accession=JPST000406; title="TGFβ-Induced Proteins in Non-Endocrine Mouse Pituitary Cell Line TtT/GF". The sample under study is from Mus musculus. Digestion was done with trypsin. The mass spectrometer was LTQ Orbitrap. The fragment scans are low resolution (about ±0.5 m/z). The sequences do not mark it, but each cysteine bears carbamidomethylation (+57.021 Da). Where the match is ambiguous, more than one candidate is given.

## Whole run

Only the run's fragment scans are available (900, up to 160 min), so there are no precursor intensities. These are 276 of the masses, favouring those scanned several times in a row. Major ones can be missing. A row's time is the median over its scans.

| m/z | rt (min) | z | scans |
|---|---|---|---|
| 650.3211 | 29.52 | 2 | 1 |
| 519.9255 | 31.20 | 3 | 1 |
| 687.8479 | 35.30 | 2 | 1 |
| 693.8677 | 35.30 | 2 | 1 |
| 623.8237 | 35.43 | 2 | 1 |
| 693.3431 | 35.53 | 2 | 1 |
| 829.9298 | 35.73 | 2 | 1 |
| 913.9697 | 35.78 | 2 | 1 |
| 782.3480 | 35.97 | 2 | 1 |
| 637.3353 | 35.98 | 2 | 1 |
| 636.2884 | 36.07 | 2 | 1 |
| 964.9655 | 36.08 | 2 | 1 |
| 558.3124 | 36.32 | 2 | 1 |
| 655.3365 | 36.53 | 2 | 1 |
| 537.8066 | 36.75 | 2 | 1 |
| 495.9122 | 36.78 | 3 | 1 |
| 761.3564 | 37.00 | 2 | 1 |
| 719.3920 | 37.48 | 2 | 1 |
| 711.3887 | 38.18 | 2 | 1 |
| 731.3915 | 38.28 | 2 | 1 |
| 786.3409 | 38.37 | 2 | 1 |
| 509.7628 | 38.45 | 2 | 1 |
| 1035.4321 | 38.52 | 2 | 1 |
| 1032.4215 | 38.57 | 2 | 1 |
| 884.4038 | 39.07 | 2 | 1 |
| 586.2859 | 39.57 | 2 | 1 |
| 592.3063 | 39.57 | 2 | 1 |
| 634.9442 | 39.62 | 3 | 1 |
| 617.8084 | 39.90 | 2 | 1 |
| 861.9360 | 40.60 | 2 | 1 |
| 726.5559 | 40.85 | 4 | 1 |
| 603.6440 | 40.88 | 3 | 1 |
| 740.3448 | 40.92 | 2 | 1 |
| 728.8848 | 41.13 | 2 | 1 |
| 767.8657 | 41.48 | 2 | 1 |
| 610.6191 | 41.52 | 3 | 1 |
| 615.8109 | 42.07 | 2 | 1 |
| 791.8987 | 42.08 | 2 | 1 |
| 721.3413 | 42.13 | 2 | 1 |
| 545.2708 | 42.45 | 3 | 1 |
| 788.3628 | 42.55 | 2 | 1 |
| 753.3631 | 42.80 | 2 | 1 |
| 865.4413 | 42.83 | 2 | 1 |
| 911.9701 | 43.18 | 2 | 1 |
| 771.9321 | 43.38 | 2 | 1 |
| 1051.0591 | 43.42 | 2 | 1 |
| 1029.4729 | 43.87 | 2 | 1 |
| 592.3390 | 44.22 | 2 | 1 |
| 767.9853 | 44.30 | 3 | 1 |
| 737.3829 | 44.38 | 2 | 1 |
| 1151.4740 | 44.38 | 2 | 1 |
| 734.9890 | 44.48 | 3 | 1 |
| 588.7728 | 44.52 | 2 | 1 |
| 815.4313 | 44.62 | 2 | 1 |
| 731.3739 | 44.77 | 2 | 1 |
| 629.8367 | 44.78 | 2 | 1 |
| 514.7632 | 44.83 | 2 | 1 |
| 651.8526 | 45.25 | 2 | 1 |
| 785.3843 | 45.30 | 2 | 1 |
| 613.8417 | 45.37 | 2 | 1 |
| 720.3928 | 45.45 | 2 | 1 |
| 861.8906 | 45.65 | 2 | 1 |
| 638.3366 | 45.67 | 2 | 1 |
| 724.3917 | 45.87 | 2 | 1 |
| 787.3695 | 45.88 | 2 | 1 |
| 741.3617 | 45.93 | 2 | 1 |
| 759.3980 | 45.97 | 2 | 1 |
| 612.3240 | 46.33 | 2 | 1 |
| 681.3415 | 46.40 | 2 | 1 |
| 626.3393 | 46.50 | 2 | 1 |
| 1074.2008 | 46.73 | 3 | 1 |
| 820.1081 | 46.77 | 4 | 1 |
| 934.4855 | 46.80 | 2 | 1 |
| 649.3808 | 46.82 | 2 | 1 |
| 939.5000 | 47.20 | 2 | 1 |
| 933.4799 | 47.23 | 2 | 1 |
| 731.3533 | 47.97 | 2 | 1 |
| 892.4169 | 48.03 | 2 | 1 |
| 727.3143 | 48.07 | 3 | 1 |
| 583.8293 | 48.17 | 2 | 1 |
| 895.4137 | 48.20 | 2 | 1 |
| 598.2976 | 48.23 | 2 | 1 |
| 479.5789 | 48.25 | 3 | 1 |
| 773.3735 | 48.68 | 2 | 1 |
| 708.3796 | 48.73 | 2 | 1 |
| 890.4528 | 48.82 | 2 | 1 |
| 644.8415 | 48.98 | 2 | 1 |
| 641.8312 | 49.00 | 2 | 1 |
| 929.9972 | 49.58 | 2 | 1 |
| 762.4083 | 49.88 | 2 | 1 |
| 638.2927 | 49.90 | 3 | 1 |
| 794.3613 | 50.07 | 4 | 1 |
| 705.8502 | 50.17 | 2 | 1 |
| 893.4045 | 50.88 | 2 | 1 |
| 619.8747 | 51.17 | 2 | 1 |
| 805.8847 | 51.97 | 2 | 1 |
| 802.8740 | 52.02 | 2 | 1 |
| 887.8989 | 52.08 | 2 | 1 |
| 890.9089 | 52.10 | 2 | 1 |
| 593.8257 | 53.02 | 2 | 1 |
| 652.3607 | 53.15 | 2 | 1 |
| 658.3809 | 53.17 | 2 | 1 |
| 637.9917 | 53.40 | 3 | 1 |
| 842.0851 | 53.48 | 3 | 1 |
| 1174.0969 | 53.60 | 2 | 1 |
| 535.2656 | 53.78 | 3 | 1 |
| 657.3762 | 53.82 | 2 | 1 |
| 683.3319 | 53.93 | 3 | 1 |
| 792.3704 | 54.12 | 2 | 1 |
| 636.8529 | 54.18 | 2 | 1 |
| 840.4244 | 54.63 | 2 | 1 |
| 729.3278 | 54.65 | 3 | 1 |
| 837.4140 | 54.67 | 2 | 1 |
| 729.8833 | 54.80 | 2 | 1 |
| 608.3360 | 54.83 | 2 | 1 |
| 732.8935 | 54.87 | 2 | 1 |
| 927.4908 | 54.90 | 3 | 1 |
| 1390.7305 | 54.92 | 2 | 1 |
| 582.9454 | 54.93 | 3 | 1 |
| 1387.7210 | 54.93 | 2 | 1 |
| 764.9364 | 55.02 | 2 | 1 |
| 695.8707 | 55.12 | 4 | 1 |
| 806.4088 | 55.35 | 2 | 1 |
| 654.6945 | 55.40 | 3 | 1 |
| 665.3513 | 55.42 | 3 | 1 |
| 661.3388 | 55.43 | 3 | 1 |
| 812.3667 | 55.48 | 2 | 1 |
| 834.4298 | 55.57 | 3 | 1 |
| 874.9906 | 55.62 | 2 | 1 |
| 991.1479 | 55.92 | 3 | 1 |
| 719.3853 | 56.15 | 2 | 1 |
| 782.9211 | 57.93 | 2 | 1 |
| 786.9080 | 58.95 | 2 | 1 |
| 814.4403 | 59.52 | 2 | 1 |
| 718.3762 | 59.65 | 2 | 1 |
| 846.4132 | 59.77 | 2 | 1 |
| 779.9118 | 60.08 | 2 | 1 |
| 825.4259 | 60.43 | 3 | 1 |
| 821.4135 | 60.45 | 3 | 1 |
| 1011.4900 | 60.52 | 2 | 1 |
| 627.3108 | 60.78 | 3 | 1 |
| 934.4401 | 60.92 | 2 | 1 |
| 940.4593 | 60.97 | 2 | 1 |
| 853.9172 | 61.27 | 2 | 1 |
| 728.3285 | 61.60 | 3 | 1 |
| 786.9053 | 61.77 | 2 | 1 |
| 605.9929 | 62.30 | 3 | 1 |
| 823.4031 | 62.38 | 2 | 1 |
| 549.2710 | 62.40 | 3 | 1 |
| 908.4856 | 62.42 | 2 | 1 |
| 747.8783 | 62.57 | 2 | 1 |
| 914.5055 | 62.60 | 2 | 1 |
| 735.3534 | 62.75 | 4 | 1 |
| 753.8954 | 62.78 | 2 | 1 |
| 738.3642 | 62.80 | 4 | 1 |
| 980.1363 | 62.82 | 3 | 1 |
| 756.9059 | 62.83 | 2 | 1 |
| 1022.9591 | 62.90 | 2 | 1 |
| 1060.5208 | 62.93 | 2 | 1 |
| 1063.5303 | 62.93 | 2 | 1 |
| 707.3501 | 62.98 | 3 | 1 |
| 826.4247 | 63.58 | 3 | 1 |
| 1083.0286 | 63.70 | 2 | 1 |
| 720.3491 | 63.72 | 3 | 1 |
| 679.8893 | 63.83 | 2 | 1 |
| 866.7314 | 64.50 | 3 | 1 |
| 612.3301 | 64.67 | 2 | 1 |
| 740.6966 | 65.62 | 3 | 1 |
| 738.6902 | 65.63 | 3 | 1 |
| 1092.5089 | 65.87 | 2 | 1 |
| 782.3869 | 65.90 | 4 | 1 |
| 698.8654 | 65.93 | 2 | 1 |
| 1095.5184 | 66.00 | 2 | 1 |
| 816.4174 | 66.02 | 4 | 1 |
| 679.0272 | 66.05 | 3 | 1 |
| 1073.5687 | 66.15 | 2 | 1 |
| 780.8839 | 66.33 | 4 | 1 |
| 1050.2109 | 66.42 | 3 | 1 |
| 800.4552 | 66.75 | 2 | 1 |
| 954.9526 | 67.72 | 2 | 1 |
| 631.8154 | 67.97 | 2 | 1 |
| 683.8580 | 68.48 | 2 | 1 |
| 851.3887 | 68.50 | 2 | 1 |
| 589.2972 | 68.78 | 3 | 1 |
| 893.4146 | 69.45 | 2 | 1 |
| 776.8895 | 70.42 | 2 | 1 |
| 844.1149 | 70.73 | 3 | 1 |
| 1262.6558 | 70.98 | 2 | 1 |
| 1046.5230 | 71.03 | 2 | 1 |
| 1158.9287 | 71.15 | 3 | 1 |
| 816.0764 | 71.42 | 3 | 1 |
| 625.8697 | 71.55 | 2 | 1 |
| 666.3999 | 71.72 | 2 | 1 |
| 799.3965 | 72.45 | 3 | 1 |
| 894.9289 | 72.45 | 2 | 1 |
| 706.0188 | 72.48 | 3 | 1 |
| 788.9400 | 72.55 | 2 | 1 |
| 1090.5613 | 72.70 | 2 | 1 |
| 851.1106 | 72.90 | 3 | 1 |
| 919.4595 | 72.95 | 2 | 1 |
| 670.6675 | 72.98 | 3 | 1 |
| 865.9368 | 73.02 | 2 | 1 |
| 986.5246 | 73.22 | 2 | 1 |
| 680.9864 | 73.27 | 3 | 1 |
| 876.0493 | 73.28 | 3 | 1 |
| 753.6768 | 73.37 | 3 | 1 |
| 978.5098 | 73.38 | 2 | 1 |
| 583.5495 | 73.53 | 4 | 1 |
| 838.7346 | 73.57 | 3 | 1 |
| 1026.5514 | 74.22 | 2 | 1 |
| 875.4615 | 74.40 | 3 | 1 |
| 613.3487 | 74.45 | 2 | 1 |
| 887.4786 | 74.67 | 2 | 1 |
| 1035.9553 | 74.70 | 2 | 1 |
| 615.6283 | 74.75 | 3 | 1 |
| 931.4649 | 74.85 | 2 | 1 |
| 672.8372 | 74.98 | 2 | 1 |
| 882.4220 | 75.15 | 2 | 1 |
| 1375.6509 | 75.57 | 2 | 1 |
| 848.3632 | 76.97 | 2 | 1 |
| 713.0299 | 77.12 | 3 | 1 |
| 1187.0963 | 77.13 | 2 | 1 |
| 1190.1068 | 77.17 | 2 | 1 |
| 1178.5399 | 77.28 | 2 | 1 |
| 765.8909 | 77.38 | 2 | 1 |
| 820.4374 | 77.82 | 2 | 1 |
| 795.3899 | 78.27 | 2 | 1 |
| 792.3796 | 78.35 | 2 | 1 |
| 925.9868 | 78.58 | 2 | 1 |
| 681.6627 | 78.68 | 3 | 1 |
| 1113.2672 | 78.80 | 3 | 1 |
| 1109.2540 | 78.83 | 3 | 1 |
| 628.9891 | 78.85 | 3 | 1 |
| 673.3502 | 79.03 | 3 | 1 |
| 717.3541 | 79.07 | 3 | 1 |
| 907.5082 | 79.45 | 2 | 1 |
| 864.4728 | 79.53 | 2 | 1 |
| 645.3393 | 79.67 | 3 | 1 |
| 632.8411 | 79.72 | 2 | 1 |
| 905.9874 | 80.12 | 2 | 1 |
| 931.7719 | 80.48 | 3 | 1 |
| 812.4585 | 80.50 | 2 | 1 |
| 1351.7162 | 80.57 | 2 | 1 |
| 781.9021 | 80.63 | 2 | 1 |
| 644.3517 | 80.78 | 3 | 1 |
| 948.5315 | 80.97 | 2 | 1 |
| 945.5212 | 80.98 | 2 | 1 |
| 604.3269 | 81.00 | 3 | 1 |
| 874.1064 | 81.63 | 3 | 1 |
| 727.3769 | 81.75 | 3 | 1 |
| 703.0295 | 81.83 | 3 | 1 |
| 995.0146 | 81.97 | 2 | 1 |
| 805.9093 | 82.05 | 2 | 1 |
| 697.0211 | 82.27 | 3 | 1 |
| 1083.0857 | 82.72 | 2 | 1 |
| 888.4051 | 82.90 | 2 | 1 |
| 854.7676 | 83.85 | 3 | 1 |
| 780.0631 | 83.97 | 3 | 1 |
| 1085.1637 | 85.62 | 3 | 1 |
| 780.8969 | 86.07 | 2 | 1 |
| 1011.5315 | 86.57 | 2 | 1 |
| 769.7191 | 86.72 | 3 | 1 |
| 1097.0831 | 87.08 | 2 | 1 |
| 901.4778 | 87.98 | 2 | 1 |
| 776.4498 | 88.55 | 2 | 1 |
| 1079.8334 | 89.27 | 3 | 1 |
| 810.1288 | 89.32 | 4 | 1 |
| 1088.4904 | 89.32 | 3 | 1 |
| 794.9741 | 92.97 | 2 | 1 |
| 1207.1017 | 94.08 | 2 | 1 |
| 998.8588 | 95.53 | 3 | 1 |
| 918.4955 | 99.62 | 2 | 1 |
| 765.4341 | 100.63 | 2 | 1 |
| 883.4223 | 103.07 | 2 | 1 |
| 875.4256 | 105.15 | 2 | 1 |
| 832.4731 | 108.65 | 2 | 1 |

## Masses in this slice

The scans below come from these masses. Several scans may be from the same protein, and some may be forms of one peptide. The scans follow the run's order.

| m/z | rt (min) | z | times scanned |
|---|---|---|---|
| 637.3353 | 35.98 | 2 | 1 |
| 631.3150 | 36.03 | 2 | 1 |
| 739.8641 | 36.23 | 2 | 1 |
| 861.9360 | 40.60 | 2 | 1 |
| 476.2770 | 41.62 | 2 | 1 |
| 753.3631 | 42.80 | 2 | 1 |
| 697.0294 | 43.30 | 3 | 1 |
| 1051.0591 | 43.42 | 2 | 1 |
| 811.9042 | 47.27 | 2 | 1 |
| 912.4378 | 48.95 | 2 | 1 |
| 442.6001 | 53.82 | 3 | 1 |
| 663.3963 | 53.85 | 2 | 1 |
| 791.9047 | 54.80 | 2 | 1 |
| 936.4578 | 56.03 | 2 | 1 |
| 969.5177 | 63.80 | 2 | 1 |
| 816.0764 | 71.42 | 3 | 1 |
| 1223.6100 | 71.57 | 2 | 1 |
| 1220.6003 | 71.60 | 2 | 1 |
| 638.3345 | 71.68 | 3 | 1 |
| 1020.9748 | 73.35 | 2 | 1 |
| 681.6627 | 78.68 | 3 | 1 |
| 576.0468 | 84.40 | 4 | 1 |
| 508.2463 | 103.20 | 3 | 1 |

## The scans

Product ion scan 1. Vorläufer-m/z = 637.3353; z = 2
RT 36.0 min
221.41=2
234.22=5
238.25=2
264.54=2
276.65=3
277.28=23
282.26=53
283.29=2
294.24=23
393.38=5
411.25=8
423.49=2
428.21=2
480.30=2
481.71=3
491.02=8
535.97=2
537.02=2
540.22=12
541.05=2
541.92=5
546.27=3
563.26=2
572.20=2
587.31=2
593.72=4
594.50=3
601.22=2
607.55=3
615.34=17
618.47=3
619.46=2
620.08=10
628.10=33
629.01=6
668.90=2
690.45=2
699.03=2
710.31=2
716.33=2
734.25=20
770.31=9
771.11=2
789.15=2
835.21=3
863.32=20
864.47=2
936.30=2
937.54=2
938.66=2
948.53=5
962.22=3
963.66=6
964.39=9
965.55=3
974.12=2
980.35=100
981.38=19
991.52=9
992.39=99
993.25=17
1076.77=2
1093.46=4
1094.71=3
Top hit: MR(+6.02)PLTEEETR(+6.02) (99%)
Protein: 60S ribosome subunit biogenesis protein NIP7 homolog (Nip7, Q9CXK8)
Fragment annotation:
277.28 → b2-NH3+
282.26 → y2+
294.24 → b2+
411.25 → y3+
540.22 → y4+
541.05 → y4+ M+1
587.31 → b5-H2O+
628.10 → precursor-H2O++
734.25 → b6+
770.31 → y6+
863.32 → b7+
864.47 → b7+ M+1
964.39 → a8+
980.35 → y8+
981.38 → y8+ M+1
992.39 → b8+
993.25 → b8+ M+1
1093.46 → b9+

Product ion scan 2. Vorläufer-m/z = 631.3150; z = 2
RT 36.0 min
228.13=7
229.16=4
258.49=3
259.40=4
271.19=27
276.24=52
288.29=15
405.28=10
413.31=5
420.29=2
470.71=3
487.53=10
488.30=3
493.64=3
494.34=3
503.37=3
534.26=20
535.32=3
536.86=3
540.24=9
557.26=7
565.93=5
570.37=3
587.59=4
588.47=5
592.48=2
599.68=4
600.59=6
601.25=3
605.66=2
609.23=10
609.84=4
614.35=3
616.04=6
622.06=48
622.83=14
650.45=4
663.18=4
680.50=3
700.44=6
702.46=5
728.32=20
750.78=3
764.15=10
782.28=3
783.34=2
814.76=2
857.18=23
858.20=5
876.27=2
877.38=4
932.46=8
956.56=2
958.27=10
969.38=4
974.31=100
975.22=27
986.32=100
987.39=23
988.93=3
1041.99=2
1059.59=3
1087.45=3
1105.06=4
Top hit: MRPLTEEETR (99%)
Protein: 60S ribosome subunit biogenesis protein NIP7 homolog (Nip7, Q9CXK8)
Fragment annotation:
271.19 → b2-NH3+
276.24 → y2+
288.29 → b2+
405.28 → y3+
487.53 → y8++
534.26 → y4+
535.32 → y4+ M+1
622.06 → precursor-H2O++
663.18 → y5+
728.32 → b6+
764.15 → y6+
857.18 → b7+
858.20 → b7+ M+1
877.38 → y7+
956.56 → y8-H2O+
969.38 → b8-NH3+
974.31 → y8+
975.22 → y8+ M+1
986.32 → b8+
987.39 → b8+ M+1
1087.45 → b9+

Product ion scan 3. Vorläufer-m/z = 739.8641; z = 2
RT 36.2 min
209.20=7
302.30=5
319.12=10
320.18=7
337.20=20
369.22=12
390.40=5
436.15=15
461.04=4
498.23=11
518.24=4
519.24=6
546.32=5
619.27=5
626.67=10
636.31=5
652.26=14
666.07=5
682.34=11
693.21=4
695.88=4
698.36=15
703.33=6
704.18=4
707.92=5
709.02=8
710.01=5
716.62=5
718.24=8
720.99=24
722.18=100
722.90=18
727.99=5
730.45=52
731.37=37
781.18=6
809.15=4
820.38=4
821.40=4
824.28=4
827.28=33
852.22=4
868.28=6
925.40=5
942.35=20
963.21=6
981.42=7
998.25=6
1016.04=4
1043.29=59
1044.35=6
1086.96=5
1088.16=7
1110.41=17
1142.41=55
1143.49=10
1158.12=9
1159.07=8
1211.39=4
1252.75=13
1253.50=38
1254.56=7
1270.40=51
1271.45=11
Top hit: AHQVTDESLESTR(+6.02) (99%)
Protein: Synaptosomal-associated protein 23 (Snap23, O09044)
Fragment annotation:
209.20 → b2+
319.12 → b3-H2O+
337.20 → b3+
369.22 → y3+
436.15 → b4+
498.23 → y4+
519.24 → b5-H2O+
652.26 → b6+
698.36 → y6+
730.45 → precursor-H2O++
781.18 → b7+
827.28 → y7+
868.28 → b8+
925.40 → y8-NH3+
942.35 → y8+
981.42 → b9+
1043.29 → y9+
1044.35 → y9+ M+1
1110.41 → b10+
1142.41 → y10+
1143.49 → y10+ M+1
1253.50 → y11-NH3+
1254.56 → y11-NH3+ M+1
1270.40 → y11+
1271.45 → y11+ M+1

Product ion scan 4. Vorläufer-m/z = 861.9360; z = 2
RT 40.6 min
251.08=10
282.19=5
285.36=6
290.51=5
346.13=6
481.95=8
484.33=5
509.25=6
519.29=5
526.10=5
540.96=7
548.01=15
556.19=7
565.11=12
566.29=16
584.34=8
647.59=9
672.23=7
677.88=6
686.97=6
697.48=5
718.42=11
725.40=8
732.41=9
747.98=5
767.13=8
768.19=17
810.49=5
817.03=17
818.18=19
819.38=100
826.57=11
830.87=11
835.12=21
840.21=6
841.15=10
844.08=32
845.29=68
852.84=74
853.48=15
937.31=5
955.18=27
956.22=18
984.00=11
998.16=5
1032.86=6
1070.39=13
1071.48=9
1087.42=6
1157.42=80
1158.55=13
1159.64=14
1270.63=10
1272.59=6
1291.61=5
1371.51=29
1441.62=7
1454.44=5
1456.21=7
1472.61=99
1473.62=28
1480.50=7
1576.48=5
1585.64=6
Top hit: HITTISDETSEQVTR(+6.02) (99%)
Protein: GA-binding protein alpha chain (Gabpa, Q00422)
Fragment annotation:
251.08 → b2+
282.19 → y2+
509.25 → y4+
566.29 → b5+
725.40 → y6+
768.19 → b7+
826.57 → y7+
852.84 → precursor-H2O++
937.31 → y8-H2O+
955.18 → y8+
956.22 → y8+ M+1
1070.39 → y9+
1071.48 → y9+ M+1
1157.42 → y10+
1158.55 → y10+ M+1
1270.63 → y11+
1371.51 → y12+
1441.62 → b13+
1472.61 → y13+
1473.62 → y13+ M+1
1585.64 → y14+

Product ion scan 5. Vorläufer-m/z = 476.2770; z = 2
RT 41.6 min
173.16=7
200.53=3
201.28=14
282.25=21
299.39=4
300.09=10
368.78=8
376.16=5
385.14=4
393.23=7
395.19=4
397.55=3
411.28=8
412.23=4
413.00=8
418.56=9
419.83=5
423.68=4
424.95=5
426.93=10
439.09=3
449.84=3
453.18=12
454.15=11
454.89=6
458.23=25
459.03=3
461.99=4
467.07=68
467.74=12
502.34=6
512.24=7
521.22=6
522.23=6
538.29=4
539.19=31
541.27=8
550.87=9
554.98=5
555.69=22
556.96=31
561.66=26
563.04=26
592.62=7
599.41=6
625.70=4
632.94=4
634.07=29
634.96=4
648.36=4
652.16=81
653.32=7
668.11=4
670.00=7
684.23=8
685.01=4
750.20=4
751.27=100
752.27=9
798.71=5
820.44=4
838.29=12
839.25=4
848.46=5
Top hit: LSVLQEEK(+6.02) (95%); else ISVLQEEK(+6.02) (5%)
The I/L forms fit the peaks equally well.
Protein: KN motif and ankyrin repeat domain-containing protein 2 (Kank2, Q8BX02) (or a close relative)
Fragment annotation (first sequence):
173.16 → a2+
201.28 → b2+
282.25 → y2+ or b3-H2O+
300.09 → b3+
395.19 → b4-H2O+
467.07 → precursor-H2O++
521.22 → y4-H2O+
539.19 → y4+
541.27 → b5+
652.16 → y5+
751.27 → y6+
752.27 → y6+ M+1
820.44 → y7-H2O+
838.29 → y7+
839.25 → y7+ M+1

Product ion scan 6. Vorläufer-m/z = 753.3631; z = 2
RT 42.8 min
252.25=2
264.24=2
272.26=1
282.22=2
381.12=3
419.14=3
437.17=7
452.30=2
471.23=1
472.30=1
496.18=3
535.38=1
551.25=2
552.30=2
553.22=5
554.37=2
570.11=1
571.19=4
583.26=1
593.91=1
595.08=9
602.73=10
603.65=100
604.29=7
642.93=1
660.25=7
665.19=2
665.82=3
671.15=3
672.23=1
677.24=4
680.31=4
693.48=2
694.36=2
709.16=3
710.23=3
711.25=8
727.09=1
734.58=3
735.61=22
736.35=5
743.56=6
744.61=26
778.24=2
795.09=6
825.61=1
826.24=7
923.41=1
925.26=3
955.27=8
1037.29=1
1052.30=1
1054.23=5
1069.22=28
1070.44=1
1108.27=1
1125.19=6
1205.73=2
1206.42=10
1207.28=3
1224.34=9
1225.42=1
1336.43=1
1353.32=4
Top hit: WLHNEDQMAVEK(+6.02) (99%)
Protein: Transaldolase (Taldo1, Q93092)
Fragment annotation:
381.12 → y3+
419.14 → b3-H2O+
437.17 → b3+
452.30 → y4+
551.25 → b4+
595.08 → y10-H2O++ or y10-NH3++
603.65 → y10++
660.25 → y11++
680.31 → b5+
711.25 → y6+
778.24 → b6-NH3+
795.09 → b6+
826.24 → y7+
955.27 → y8+
1054.23 → b8+
1069.22 → y9+
1125.19 → b9+
1206.42 → y10+
1224.34 → b10+
1225.42 → b10+ M+1
1353.32 → b11+

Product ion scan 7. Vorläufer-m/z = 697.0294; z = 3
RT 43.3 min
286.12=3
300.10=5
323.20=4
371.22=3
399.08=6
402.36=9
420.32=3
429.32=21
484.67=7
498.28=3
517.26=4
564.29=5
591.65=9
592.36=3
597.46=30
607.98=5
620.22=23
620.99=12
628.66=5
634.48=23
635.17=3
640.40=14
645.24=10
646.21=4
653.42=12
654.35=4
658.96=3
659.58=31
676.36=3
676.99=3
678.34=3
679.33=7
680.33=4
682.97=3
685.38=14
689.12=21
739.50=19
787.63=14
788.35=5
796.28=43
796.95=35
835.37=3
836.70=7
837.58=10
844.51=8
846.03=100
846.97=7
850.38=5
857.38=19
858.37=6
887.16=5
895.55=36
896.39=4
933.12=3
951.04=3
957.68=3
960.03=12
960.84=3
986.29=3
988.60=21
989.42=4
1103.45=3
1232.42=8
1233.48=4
Top hit: LGEVVNTHGPVEPDKDNIR (99%)
Protein: Glycylpeptide N-tetradecanoyltransferase 1 (Nmt1, O70310)
Fragment annotation:
300.10 → b3+
323.20 → y5++
399.08 → b4+
402.36 → y3+
429.32 → y7++
498.28 → b5+
517.26 → y4+
591.65 → y10++
597.46 → y16+++
620.22 → y11++
640.40 → y17+++
645.24 → y5+
646.21 → y5+ M+1
653.42 → y18-H2O+++
659.58 → y18+++
685.38 → a7+
689.12 → y12++
739.50 → y13++
787.63 → y14-H2O++ or y14-NH3++
796.28 → y14++
844.51 → b16++
846.03 → y15++
850.38 → b8+
857.38 → y7+
858.37 → y7+ M+1
895.55 → y16++
960.03 → y17++
988.60 → y18++
1103.45 → b11+
1232.42 → b12+
1233.48 → b12+ M+1

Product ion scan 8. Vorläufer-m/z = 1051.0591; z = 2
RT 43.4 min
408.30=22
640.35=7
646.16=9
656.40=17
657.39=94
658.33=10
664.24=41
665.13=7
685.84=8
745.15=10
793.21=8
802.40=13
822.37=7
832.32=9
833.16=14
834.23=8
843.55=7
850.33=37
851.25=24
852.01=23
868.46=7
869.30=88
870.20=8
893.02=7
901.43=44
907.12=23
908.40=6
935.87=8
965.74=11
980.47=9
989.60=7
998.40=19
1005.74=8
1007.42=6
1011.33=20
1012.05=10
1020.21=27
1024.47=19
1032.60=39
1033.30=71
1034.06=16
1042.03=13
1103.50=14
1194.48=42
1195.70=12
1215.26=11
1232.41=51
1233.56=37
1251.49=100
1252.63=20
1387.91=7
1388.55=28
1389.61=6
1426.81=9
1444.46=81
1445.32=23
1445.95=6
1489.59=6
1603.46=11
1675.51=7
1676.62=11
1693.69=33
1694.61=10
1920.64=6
Compared with scan 7, this peptide measures about 12.04 Da heavier. Shared peaks include that scan's b8+, b11+ and b12+. Moved by the same mass, divided by the ion's charge: scan 7's y5+ to 657.39, y7+ to 869.30, y13++ to 745.15, y14++ to 802.40, y16++ to 901.43.
Top hit: LGEVVNTHGPVEPDK(+6.02)DNIR(+6.02) (99%)
Protein: Glycylpeptide N-tetradecanoyltransferase 1 (Nmt1, O70310)
Fragment annotation:
408.30 → y3+
640.35 → y5-NH3+
657.39 → y5+
658.33 → y5+ M+1
685.84 → y12-H2O++
745.15 → y13++
793.21 → y14-H2O++
802.40 → y14++
822.37 → a8+
832.32 → b8-H2O+
833.16 → b8-NH3+
834.23 → b8-NH3+ M+1
850.33 → b8+
851.25 → b8+ M+1
869.30 → y7+
870.20 → y7+ M+1
901.43 → y16++
965.74 → y17++
998.40 → y8+
1042.03 → precursor-H2O++
1103.50 → b11+
1194.48 → y10+
1232.41 → b12+
1233.56 → b12+ M+1
1251.49 → y11+
1252.63 → y11+ M+1
1388.55 → y12+
1389.61 → y12+ M+1
1444.46 → b14+
1445.32 → b14+ M+1
1489.59 → y13+
1676.62 → b16-NH3+
1693.69 → b16+
1694.61 → b16+ M+1

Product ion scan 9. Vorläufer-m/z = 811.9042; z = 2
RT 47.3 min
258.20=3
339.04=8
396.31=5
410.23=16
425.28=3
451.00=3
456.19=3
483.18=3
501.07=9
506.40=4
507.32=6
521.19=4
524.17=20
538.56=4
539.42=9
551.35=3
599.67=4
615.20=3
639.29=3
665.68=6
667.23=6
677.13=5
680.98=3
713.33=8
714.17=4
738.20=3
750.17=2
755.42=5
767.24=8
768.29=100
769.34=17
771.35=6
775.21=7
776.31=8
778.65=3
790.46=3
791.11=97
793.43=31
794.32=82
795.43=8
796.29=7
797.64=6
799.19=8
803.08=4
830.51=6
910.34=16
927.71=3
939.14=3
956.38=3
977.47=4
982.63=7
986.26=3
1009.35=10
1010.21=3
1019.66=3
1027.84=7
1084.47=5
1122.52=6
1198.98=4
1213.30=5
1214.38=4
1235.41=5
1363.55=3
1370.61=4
Top hit: VCQLLVNEQEPCK(+6.02) (90%)
Protein: Ubiquitin carboxyl-terminal hydrolase 47 (Usp47, Q8BY87)
Fragment annotation:
410.23 → y3+
483.18 → b4-H2O+
501.07 → b4+
521.19 → y4-H2O+
667.23 → y5+
713.33 → b6+
714.17 → b6+ M+1
910.34 → y7+
956.38 → b8+
1009.35 → y8+
1010.21 → y8+ M+1
1084.47 → b9+
1122.52 → y9+
1363.55 → y11+

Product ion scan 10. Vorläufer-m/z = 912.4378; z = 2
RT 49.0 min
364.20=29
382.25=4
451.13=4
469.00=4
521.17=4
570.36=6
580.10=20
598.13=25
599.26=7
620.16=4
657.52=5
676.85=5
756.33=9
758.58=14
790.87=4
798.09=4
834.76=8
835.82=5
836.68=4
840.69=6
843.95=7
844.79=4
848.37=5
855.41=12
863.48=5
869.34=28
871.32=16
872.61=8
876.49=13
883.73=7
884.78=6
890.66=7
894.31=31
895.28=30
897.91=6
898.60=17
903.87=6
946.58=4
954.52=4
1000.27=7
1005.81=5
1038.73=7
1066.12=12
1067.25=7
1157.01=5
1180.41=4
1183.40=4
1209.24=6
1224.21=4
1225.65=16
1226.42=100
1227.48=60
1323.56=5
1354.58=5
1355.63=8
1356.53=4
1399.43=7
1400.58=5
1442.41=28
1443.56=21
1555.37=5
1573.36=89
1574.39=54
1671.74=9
Top hit: HIMSEPEEITTMSGQK(+6.02) (99%)
Protein: Cleavage and polyadenylation specificity factor subunit 3 (Cpsf3, Q9QXK7)
Fragment annotation:
364.20 → b3-H2O+
382.25 → b3+
451.13 → b4-H2O+
469.00 → b4+
580.10 → b5-H2O+
598.13 → b5+
599.26 → b5+ M+1
843.95 → y15++
871.32 → y8+
1000.27 → y9+
1066.12 → b9+
1067.25 → b9+ M+1
1226.42 → y11+
1227.48 → y11+ M+1
1355.63 → y12+
1356.53 → y12+ M+1
1399.43 → b12+
1400.58 → b12+ M+1
1442.41 → y13+
1443.56 → y13+ M+1
1573.36 → y14+
1574.39 → y14+ M+1
1671.74 → b15+

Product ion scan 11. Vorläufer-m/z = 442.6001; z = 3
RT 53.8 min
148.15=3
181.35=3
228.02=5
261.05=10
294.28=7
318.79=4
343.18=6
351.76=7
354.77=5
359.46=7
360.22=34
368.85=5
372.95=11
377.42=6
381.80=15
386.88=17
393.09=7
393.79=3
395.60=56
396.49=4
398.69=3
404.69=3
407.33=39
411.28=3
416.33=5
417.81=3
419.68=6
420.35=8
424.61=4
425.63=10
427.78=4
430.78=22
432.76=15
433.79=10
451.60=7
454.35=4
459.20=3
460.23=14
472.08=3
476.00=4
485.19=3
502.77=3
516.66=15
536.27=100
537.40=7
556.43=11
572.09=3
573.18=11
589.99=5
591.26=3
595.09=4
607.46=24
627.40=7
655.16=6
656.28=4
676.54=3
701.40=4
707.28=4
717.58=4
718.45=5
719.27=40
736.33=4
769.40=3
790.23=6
Top hit: K(+6.02)LEVNEAELLR(+6.02) (99%)
Protein: Caveolae-associated protein 1 (Cavin1, O54724)
Fragment annotation:
294.28 → y2+
360.22 → b6++
368.85 → y6++
386.88 → b7-H2O++
395.60 → b7++
407.33 → y3+
425.63 → y7++
460.23 → b8++
516.66 → b9++
536.27 → y4+
537.40 → y4+ M+1
573.18 → b10++
607.46 → y5+
719.27 → b6+
736.33 → y6+

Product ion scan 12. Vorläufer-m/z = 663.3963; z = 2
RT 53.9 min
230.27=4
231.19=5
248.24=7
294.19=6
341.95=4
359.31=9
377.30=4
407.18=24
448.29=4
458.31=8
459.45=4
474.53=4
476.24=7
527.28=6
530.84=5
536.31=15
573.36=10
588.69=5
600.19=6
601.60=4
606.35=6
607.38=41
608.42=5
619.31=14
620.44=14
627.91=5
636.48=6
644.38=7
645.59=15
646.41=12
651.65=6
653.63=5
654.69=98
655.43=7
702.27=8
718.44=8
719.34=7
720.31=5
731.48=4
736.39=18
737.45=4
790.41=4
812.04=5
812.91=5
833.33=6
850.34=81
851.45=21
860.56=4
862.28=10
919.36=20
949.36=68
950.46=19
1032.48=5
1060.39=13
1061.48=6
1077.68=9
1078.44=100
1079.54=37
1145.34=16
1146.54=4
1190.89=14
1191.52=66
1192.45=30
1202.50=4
Same neutral mass as scan 11, in a different charge state and at about the same time. Shared peaks include scan 11's b10++, y2+, y3+, y4+, y5+ and y6+.
Top hit: K(+6.02)LEVNEAELLR(+6.02) (99%)
Protein: Caveolae-associated protein 1 (Cavin1, O54724)
Fragment annotation:
231.19 → b2-NH3+
294.19 → y2+
407.18 → y3+
448.29 → a4+
458.31 → b4-H2O+
476.24 → b4+
536.31 → y4+
573.36 → b10++
607.38 → y5+
608.42 → y5+ M+1
654.69 → precursor-H2O++
702.27 → b6-NH3+
736.39 → y6+
737.45 → y6+ M+1
790.41 → b7+
833.33 → y7-NH3+
850.34 → y7+
851.45 → y7+ M+1
919.36 → b8+
949.36 → y8+
950.46 → y8+ M+1
1032.48 → b9+
1060.39 → y9-H2O+
1078.44 → y9+
1079.54 → y9+ M+1
1191.52 → y10+
1192.45 → y10+ M+1

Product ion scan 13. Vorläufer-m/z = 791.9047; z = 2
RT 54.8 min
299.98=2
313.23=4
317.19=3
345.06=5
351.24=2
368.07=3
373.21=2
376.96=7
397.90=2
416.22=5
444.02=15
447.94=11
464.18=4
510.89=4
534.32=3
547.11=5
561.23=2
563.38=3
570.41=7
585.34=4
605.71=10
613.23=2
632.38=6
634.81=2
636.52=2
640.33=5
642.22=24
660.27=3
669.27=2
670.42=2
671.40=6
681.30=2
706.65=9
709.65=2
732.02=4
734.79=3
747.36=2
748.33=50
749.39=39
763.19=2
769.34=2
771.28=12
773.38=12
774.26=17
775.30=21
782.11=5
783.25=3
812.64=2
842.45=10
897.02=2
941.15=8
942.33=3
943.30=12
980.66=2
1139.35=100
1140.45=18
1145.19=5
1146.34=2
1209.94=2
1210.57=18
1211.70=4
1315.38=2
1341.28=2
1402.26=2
Top hit: VAAMAPVTAEGFQER(+6.02) (99%)
Protein: Cytoplasmic 60S subunit biogenesis factor ZNF622 (Znf622, Q91VY9)
Fragment annotation:
345.06 → a4+
373.21 → b4+
416.22 → a5+
444.02 → b5+
570.41 → y10++
585.34 → y4+
605.71 → y11++
640.33 → b7+
642.22 → y5+
671.40 → y12++
706.65 → y13++
771.28 → y6+
842.45 → y7+
941.15 → b10+
942.33 → b10+ M+1
943.30 → y8+
1139.35 → y10+
1140.45 → y10+ M+1
1210.57 → y11+
1211.70 → y11+ M+1

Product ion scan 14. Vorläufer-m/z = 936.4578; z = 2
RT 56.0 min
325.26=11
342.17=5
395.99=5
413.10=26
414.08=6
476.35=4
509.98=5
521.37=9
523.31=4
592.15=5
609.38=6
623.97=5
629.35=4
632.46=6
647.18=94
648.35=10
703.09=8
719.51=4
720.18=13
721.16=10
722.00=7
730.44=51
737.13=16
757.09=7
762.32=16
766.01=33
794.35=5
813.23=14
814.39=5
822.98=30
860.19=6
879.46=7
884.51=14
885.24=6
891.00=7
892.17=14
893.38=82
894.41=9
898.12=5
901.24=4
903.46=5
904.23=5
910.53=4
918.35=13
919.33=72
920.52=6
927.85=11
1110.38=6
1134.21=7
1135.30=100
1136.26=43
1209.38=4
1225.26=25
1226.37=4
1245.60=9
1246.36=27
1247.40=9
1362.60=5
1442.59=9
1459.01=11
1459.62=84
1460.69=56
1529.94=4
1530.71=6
Top hit: NLNAPVQPFEDPEHMK(+6.02) (99%)
Protein: Prolow-density lipoprotein receptor-related protein 1 (Lrp1, Q91ZX7)
Fragment annotation:
325.26 → b3-NH3+
342.17 → b3+
395.99 → b4-NH3+
413.10 → b4+
414.08 → b4+ M+1
509.98 → b5+
592.15 → b6-NH3+
609.38 → b6+
647.18 → y5+
648.35 → y5+ M+1
720.18 → b7-NH3+
730.44 → y12++
737.13 → b7+
762.32 → y6+
766.01 → y13++
822.98 → y14++
879.46 → y15++
1110.38 → b10+
1135.30 → y9+
1136.26 → y9+ M+1
1225.26 → b11+
1226.37 → b11+ M+1
1246.36 → y10-NH3+
1247.40 → y10-NH3+ M+1
1362.60 → y11+
1442.59 → y12-NH3+
1459.62 → y12+
1460.69 → y12+ M+1
1530.71 → y13+

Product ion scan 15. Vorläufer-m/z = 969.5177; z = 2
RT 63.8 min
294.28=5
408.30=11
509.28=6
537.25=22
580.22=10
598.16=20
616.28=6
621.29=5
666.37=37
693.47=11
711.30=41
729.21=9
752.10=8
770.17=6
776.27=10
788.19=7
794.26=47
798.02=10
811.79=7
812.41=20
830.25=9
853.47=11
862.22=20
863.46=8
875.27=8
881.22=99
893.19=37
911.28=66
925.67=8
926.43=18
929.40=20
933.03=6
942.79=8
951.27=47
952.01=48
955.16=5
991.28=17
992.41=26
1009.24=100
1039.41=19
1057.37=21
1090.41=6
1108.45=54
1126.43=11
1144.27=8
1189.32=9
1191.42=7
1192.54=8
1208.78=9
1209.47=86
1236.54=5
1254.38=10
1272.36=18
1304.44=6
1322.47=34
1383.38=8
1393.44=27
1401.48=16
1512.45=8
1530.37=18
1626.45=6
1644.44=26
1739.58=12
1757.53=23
Top hit: TLTGTAALTVQSQEENLR(+6.02) (99%)
Protein: Leukotriene A-4 hydrolase (Lta4h, P24527)
Fragment annotation:
408.30 → y3+
537.25 → y4+
598.16 → b7-H2O+
616.28 → b7+
666.37 → y5+
711.30 → b8-H2O+
729.21 → b8+
776.27 → y6-H2O+
794.26 → y6+
811.79 → y15++
830.25 → b9+
853.47 → y16-H2O++
862.22 → y16++
881.22 → y7+
911.28 → b10-H2O+
929.40 → b10+
991.28 → y8-H2O+
992.41 → y8-NH3+
1009.24 → y8+
1039.41 → b11-H2O+
1057.37 → b11+
1090.41 → y9-H2O+
1108.45 → y9+
1126.43 → b12-H2O+
1144.27 → b12+
1191.42 → y10-H2O+
1192.54 → y10-NH3+
1209.47 → y10+
1254.38 → b13-H2O+
1272.36 → b13+
1304.44 → y11-H2O+
1322.47 → y11+
1383.38 → b14-H2O+
1393.44 → y12+
1401.48 → b14+
1512.45 → b15-H2O+
1530.37 → b15+
1626.45 → b16-H2O+
1644.44 → b16+
1739.58 → b17-H2O+
1757.53 → b17+

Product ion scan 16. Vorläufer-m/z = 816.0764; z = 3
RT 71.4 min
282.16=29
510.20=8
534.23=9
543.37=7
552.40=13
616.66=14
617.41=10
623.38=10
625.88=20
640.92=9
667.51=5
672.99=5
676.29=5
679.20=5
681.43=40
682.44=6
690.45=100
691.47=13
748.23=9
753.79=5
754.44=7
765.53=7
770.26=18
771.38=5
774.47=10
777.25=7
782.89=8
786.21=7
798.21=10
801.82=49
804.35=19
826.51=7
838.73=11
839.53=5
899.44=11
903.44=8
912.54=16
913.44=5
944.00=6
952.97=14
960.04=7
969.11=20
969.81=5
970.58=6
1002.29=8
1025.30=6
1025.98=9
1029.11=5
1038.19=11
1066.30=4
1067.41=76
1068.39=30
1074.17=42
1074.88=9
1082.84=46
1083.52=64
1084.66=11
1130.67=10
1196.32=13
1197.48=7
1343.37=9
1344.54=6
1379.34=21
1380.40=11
Top hit: VSGQGLHEGHTFEPAEFIIDTR(+6.02) (99%)
Protein: Filamin-A (Flna, Q8BTM8)
Fragment annotation:
282.16 → y2+
510.20 → y4+
534.23 → y9++
552.40 → b11++
616.66 → b12-H2O++
623.38 → y5+
625.88 → b12++
679.20 → b7+
681.43 → b13-H2O++
690.45 → b13++
770.26 → y6+
771.38 → y6+ M+1
774.47 → b15++
838.73 → b16++
899.44 → y7+
903.44 → b17-H2O++
912.54 → b17++
944.00 → y16-H2O++
952.97 → y16++
960.04 → b18-H2O++
969.11 → b18++
1002.29 → b10+
1025.98 → b19++
1038.19 → y18++
1067.41 → y9+
1068.39 → y9+ M+1
1074.17 → b20-H2O++
1082.84 → b20++
1130.67 → y20++
1196.32 → y10+
1197.48 → y10+ M+1
1343.37 → y11+
1344.54 → y11+ M+1
1379.34 → b13+
1380.40 → b13+ M+1

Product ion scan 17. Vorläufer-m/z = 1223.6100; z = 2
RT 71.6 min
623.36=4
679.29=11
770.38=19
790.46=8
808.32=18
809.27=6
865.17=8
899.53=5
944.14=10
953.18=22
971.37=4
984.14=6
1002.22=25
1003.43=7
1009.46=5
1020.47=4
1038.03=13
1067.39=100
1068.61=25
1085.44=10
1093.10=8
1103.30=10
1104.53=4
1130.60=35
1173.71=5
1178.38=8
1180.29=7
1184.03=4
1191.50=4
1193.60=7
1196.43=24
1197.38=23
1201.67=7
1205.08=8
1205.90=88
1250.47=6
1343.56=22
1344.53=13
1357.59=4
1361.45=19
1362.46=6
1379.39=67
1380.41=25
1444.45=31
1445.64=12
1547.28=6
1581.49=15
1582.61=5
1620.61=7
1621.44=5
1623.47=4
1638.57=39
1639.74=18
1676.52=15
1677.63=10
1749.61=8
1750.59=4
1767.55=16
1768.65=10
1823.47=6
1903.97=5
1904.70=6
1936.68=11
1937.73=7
The same neutral mass as scan 16, at another charge and at about the same time. The peaks in common include scan 16's b10+, b13+, y6+, y9+, y10+, y11+, y18++ and y20++.
Top hit: VSGQGLHEGHTFEPAEFIIDTR(+6.02) (99%)
Protein: Filamin-A (Flna, Q8BTM8)
Fragment annotation:
679.29 → b7+
770.38 → y6+
808.32 → b8+
809.27 → b8+ M+1
865.17 → b9+
953.18 → y16++ or y8-NH3+
984.14 → b10-H2O+
1002.22 → b10+
1009.46 → y17++
1038.03 → y18++
1067.39 → y9+
1085.44 → b11-H2O+
1103.30 → b11+
1130.60 → y20++
1178.38 → y10-H2O+
1196.43 → y10+
1197.38 → y10+ M+1
1250.47 → b12+
1343.56 → y11+
1344.53 → y11+ M+1
1361.45 → b13-H2O+
1379.39 → b13+
1380.41 → b13+ M+1
1444.45 → y12+
1445.64 → y12+ M+1
1581.49 → y13+
1582.61 → y13+ M+1
1620.61 → y14-H2O+
1621.44 → y14-H2O+ M+1
1638.57 → y14+
1639.74 → y14+ M+1
1676.52 → b16+
1677.63 → b16+ M+1
1749.61 → y15-H2O+
1767.55 → y15+
1768.65 → y15+ M+1
1823.47 → b17+
1904.70 → y16+
1936.68 → b18+
1937.73 → b18+ M+1

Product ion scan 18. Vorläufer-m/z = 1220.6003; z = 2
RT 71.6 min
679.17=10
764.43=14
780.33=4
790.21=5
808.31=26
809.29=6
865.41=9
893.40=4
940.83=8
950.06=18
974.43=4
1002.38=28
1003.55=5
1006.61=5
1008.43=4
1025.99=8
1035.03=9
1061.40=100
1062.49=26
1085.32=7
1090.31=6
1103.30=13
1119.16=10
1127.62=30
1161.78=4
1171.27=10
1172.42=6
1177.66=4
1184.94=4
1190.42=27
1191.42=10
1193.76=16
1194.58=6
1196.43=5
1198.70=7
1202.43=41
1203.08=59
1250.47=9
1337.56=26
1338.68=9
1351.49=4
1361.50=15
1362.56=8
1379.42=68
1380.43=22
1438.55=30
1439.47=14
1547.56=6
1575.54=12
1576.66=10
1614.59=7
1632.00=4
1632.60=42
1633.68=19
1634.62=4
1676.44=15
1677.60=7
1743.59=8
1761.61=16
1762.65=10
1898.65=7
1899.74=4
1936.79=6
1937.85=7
Compared with scan 17, this peptide measures about 6.02 Da lighter. Recurring here: that scan's b8+, b9+, b10+, b11+, b12+, b13+, b16+ and b18+. Moved by the same mass: scan 17's y6+ to 764.43, y9+ to 1061.40, y10+ to 1190.42, y11+ to 1337.56, y12+ to 1438.55.
Top hit: VSGQGLHEGHTFEPAEFIIDTR (99%)
Protein: Filamin-A (Flna, Q8BTM8)
Fragment annotation:
679.17 → b7+
764.43 → y6+
780.33 → a8+
790.21 → b8-H2O+
808.31 → b8+
809.29 → b8+ M+1
865.41 → b9+
893.40 → y7+
940.83 → y16-H2O++
950.06 → y16++
974.43 → a10+
1002.38 → b10+
1003.55 → b10+ M+1
1006.61 → y17++
1025.99 → y18-H2O++ or b19++
1035.03 → y18++
1061.40 → y9+
1062.49 → y9+ M+1
1085.32 → b11-H2O+
1103.30 → b11+
1127.62 → y20++
1171.27 → y21++
1190.42 → y10+
1191.42 → y10+ M+1
1250.47 → b12+
1337.56 → y11+
1338.68 → y11+ M+1
1351.49 → a13+
1361.50 → b13-H2O+
1362.56 → b13-H2O+ M+1
1379.42 → b13+
1380.43 → b13+ M+1
1438.55 → y12+
1439.47 → y12+ M+1
1547.56 → b15+
1575.54 → y13+
1576.66 → y13+ M+1
1614.59 → y14-H2O+
1632.60 → y14+
1633.68 → y14+ M+1
1676.44 → b16+
1677.60 → b16+ M+1
1743.59 → y15-H2O+
1761.61 → y15+
1762.65 → y15+ M+1
1898.65 → y16+
1899.74 → y16+ M+1
1936.79 → b18+
1937.85 → b18+ M+1

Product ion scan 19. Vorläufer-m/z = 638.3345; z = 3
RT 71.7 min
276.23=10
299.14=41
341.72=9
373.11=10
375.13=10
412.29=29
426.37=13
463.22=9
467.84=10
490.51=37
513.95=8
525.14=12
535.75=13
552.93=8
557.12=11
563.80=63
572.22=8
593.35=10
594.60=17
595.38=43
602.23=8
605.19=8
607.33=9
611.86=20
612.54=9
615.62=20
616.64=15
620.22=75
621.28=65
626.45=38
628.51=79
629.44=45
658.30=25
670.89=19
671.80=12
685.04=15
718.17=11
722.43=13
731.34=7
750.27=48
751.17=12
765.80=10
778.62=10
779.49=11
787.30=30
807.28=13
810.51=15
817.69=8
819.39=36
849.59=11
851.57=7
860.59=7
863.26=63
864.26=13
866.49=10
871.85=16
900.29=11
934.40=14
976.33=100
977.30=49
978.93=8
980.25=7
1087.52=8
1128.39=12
Top hit: IR(+6.02)PGEYEQFESTIGFK(+6.02) (99%)
Protein: Band 4.1-like protein 1 (Epb41l1, Q9Z2H5)
Fragment annotation:
276.23 → b2+
373.11 → b3+
412.29 → b4-H2O+
426.37 → b7++
467.84 → y8++
490.51 → b8++
563.80 → b9++
628.51 → b10++
658.30 → y6+
722.43 → b6+ or b12++
787.30 → y7+
807.28 → b14++
819.39 → y14++
851.57 → b7+
934.40 → y8+

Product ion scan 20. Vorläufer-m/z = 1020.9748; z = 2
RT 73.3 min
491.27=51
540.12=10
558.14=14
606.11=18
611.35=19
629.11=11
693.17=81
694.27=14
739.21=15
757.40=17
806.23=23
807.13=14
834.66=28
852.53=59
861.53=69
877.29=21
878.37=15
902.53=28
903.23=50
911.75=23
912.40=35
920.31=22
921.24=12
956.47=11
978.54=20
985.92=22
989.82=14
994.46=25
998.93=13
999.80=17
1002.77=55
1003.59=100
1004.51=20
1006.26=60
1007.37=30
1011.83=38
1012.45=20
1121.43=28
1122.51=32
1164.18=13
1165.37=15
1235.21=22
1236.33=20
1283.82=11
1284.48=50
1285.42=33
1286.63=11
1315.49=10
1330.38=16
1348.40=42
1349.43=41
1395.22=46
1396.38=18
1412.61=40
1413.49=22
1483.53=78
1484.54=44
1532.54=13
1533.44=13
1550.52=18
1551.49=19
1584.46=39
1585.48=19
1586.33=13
Top hit: AFTHTAQYDEAISDYFR(+6.02) (99%)
Protein: Bifunctional purine biosynthesis protein ATIC (Atic, Q9CWJ9)
Fragment annotation:
491.27 → y3+
540.12 → b5-H2O+
558.14 → b5+
606.11 → y4+
611.35 → b6-H2O+
629.11 → b6+
693.17 → y5+
694.27 → y5+ M+1
739.21 → b7-H2O+
757.40 → b7+
806.23 → y6+
807.13 → y6+ M+1
861.53 → y14++
877.29 → y7+
878.37 → y7+ M+1
911.75 → y15++
920.31 → b8+
921.24 → b8+ M+1
1006.26 → y8+
1007.37 → y8+ M+1
1011.83 → precursor-H2O++
1121.43 → y9+
1164.18 → b10+
1235.21 → b11+
1236.33 → b11+ M+1
1284.48 → y10+
1285.42 → y10+ M+1
1330.38 → b12-H2O+
1348.40 → b12+
1349.43 → b12+ M+1
1412.61 → y11+
1413.49 → y11+ M+1
1483.53 → y12+
1484.54 → y12+ M+1
1532.54 → b14-H2O+
1533.44 → b14-NH3+
1550.52 → b14+
1551.49 → b14+ M+1
1584.46 → y13+
1585.48 → y13+ M+1

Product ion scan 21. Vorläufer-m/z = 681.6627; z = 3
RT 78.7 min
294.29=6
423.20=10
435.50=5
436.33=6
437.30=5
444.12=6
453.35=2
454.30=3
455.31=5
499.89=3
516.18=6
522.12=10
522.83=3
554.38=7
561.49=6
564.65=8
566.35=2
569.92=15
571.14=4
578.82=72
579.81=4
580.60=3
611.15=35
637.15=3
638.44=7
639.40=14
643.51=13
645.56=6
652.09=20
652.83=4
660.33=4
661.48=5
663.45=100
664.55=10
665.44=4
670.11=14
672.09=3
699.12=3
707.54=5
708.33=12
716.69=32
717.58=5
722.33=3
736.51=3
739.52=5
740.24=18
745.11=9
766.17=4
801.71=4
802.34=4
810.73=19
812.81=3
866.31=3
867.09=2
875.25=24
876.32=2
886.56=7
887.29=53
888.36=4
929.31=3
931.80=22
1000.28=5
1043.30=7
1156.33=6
Top hit: NHQSVAEYNIFEGMELR(+6.02) (99%)
Protein: Dihydropyrimidinase-related protein 3 (Dpysl3, Q62188)
Fragment annotation:
423.20 → y3+
444.12 → y7++
522.12 → b9++
569.92 → b10-H2O++
578.82 → b10++
611.15 → y5+
637.15 → b6+
639.40 → y10++
643.51 → y16+++ or b11-H2O++
652.09 → b11++
716.69 → b12++
722.33 → y6-H2O+
740.24 → y6+
745.11 → b13++
766.17 → b7+
810.73 → b14++
875.25 → b15++
887.29 → y7+
888.36 → y7+ M+1
929.31 → b8+
931.80 → b16++
1043.30 → b9+
1156.33 → b10+

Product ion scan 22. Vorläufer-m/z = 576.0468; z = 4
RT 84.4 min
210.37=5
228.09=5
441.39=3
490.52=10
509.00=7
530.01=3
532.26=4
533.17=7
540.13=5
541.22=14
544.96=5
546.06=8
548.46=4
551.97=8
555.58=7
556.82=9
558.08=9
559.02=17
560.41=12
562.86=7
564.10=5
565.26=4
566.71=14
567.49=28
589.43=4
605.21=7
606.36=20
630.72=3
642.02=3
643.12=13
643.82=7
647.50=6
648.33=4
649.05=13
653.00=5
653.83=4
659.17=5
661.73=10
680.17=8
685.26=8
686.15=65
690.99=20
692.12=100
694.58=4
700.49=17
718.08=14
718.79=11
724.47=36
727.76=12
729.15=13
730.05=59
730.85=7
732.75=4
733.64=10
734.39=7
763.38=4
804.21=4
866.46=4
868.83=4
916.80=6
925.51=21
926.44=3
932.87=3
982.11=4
Top hit: LNEQYEHASIHLWDLLEGK(+6.02) (99%)
Protein: Caprin-1 (Caprin1, Q60865)
Fragment annotation:
228.09 → b2+
490.52 → y8++
559.02 → y9++
606.36 → y10-H2O++ or y15+++
649.05 → y16+++ or b16-H2O+++
659.17 → y11++
661.73 → b11++
692.12 → y17+++
694.58 → y12++
718.79 → b12++
730.05 → y18+++
866.46 → y7+
925.51 → b15++
982.11 → b16++

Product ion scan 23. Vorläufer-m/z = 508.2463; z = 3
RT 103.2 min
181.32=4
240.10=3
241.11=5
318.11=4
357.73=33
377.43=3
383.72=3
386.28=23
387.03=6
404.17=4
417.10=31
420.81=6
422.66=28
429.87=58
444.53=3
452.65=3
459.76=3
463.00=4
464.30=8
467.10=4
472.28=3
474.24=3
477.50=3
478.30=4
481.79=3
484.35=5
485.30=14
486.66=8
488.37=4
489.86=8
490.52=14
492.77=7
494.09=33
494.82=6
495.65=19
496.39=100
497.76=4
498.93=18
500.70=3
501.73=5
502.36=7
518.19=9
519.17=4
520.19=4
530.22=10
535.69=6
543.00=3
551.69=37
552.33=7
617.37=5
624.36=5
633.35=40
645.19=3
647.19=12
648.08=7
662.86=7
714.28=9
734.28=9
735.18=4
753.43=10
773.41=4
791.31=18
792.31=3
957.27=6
Top hit: QEYDESGPSIVHR(+6.02) (99%)
Protein: Actin, cytoplasmic 2 (Actg1, P63260) (or a close relative)
Fragment annotation:
318.11 → y2+
357.73 → y6++
386.28 → y7++
417.10 → y3+
422.66 → y11+++
429.87 → y8++
485.30 → y9-H2O++
494.09 → y9++
518.19 → b4-H2O+
519.17 → b4-H2O+ M+1
530.22 → y4+
551.69 → y10++
617.37 → y5+
633.35 → y11++
647.19 → b5-H2O+
714.28 → y6+
734.28 → b6-H2O+
735.18 → b6-H2O+ M+1
753.43 → y7-H2O+
791.31 → b7-H2O+
792.31 → b7-H2O+ M+1

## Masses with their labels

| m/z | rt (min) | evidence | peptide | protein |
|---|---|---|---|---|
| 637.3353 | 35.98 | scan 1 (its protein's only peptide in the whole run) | MR(+6.02)PLTEEETR(+6.02) | Nip7 (rests on one peptide) |
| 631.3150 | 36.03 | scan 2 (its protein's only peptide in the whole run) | MRPLTEEETR | Nip7 (rests on one peptide) |
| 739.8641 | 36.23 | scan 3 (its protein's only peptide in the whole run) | AHQVTDESLESTR(+6.02) | Snap23 (rests on one peptide) |
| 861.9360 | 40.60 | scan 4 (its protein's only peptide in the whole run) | HITTISDETSEQVTR(+6.02) | Gabpa (rests on one peptide) |
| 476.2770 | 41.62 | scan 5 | LSVLQEEK(+6.02) | Kank2 (or a close relative) |
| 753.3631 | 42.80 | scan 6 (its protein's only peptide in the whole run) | WLHNEDQMAVEK(+6.02) | Taldo1 (rests on one peptide) |
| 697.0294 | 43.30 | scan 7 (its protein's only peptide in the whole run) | LGEVVNTHGPVEPDKDNIR | Nmt1 (rests on one peptide) |
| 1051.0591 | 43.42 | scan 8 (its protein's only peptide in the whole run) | LGEVVNTHGPVEPDK(+6.02)DNIR(+6.02) | Nmt1 (rests on one peptide) |
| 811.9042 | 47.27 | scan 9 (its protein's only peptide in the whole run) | VCQLLVNEQEPCK(+6.02) | Usp47 (rests on one peptide) |
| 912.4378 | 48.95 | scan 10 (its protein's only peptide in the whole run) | HIMSEPEEITTMSGQK(+6.02) | Cpsf3 (rests on one peptide) |
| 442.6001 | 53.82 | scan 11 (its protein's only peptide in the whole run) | K(+6.02)LEVNEAELLR(+6.02) | Cavin1 (rests on one peptide) |
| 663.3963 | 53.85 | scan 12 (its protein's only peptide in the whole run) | K(+6.02)LEVNEAELLR(+6.02) | Cavin1 (rests on one peptide) |
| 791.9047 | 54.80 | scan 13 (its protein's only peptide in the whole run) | VAAMAPVTAEGFQER(+6.02) | Znf622 (rests on one peptide) |
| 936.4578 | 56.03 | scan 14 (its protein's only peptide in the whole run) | NLNAPVQPFEDPEHMK(+6.02) | Lrp1 (rests on one peptide) |
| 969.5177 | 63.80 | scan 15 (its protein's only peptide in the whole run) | TLTGTAALTVQSQEENLR(+6.02) | Lta4h (rests on one peptide) |
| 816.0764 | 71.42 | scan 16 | VSGQGLHEGHTFEPAEFIIDTR(+6.02) | Flna |
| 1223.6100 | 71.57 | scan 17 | VSGQGLHEGHTFEPAEFIIDTR(+6.02) | Flna |
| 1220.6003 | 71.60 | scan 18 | VSGQGLHEGHTFEPAEFIIDTR | Flna |
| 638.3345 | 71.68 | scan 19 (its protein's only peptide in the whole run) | IR(+6.02)PGEYEQFESTIGFK(+6.02) | Epb41l1 (rests on one peptide) |
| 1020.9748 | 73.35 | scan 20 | AFTHTAQYDEAISDYFR(+6.02) | Atic |
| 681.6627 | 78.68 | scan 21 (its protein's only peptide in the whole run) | NHQSVAEYNIFEGMELR(+6.02) | Dpysl3 (rests on one peptide) |
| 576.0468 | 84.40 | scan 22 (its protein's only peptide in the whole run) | LNEQYEHASIHLWDLLEGK(+6.02) | Caprin1 (rests on one peptide) |
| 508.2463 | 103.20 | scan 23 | QEYDESGPSIVHR(+6.02) | Actg1 (or a close relative) |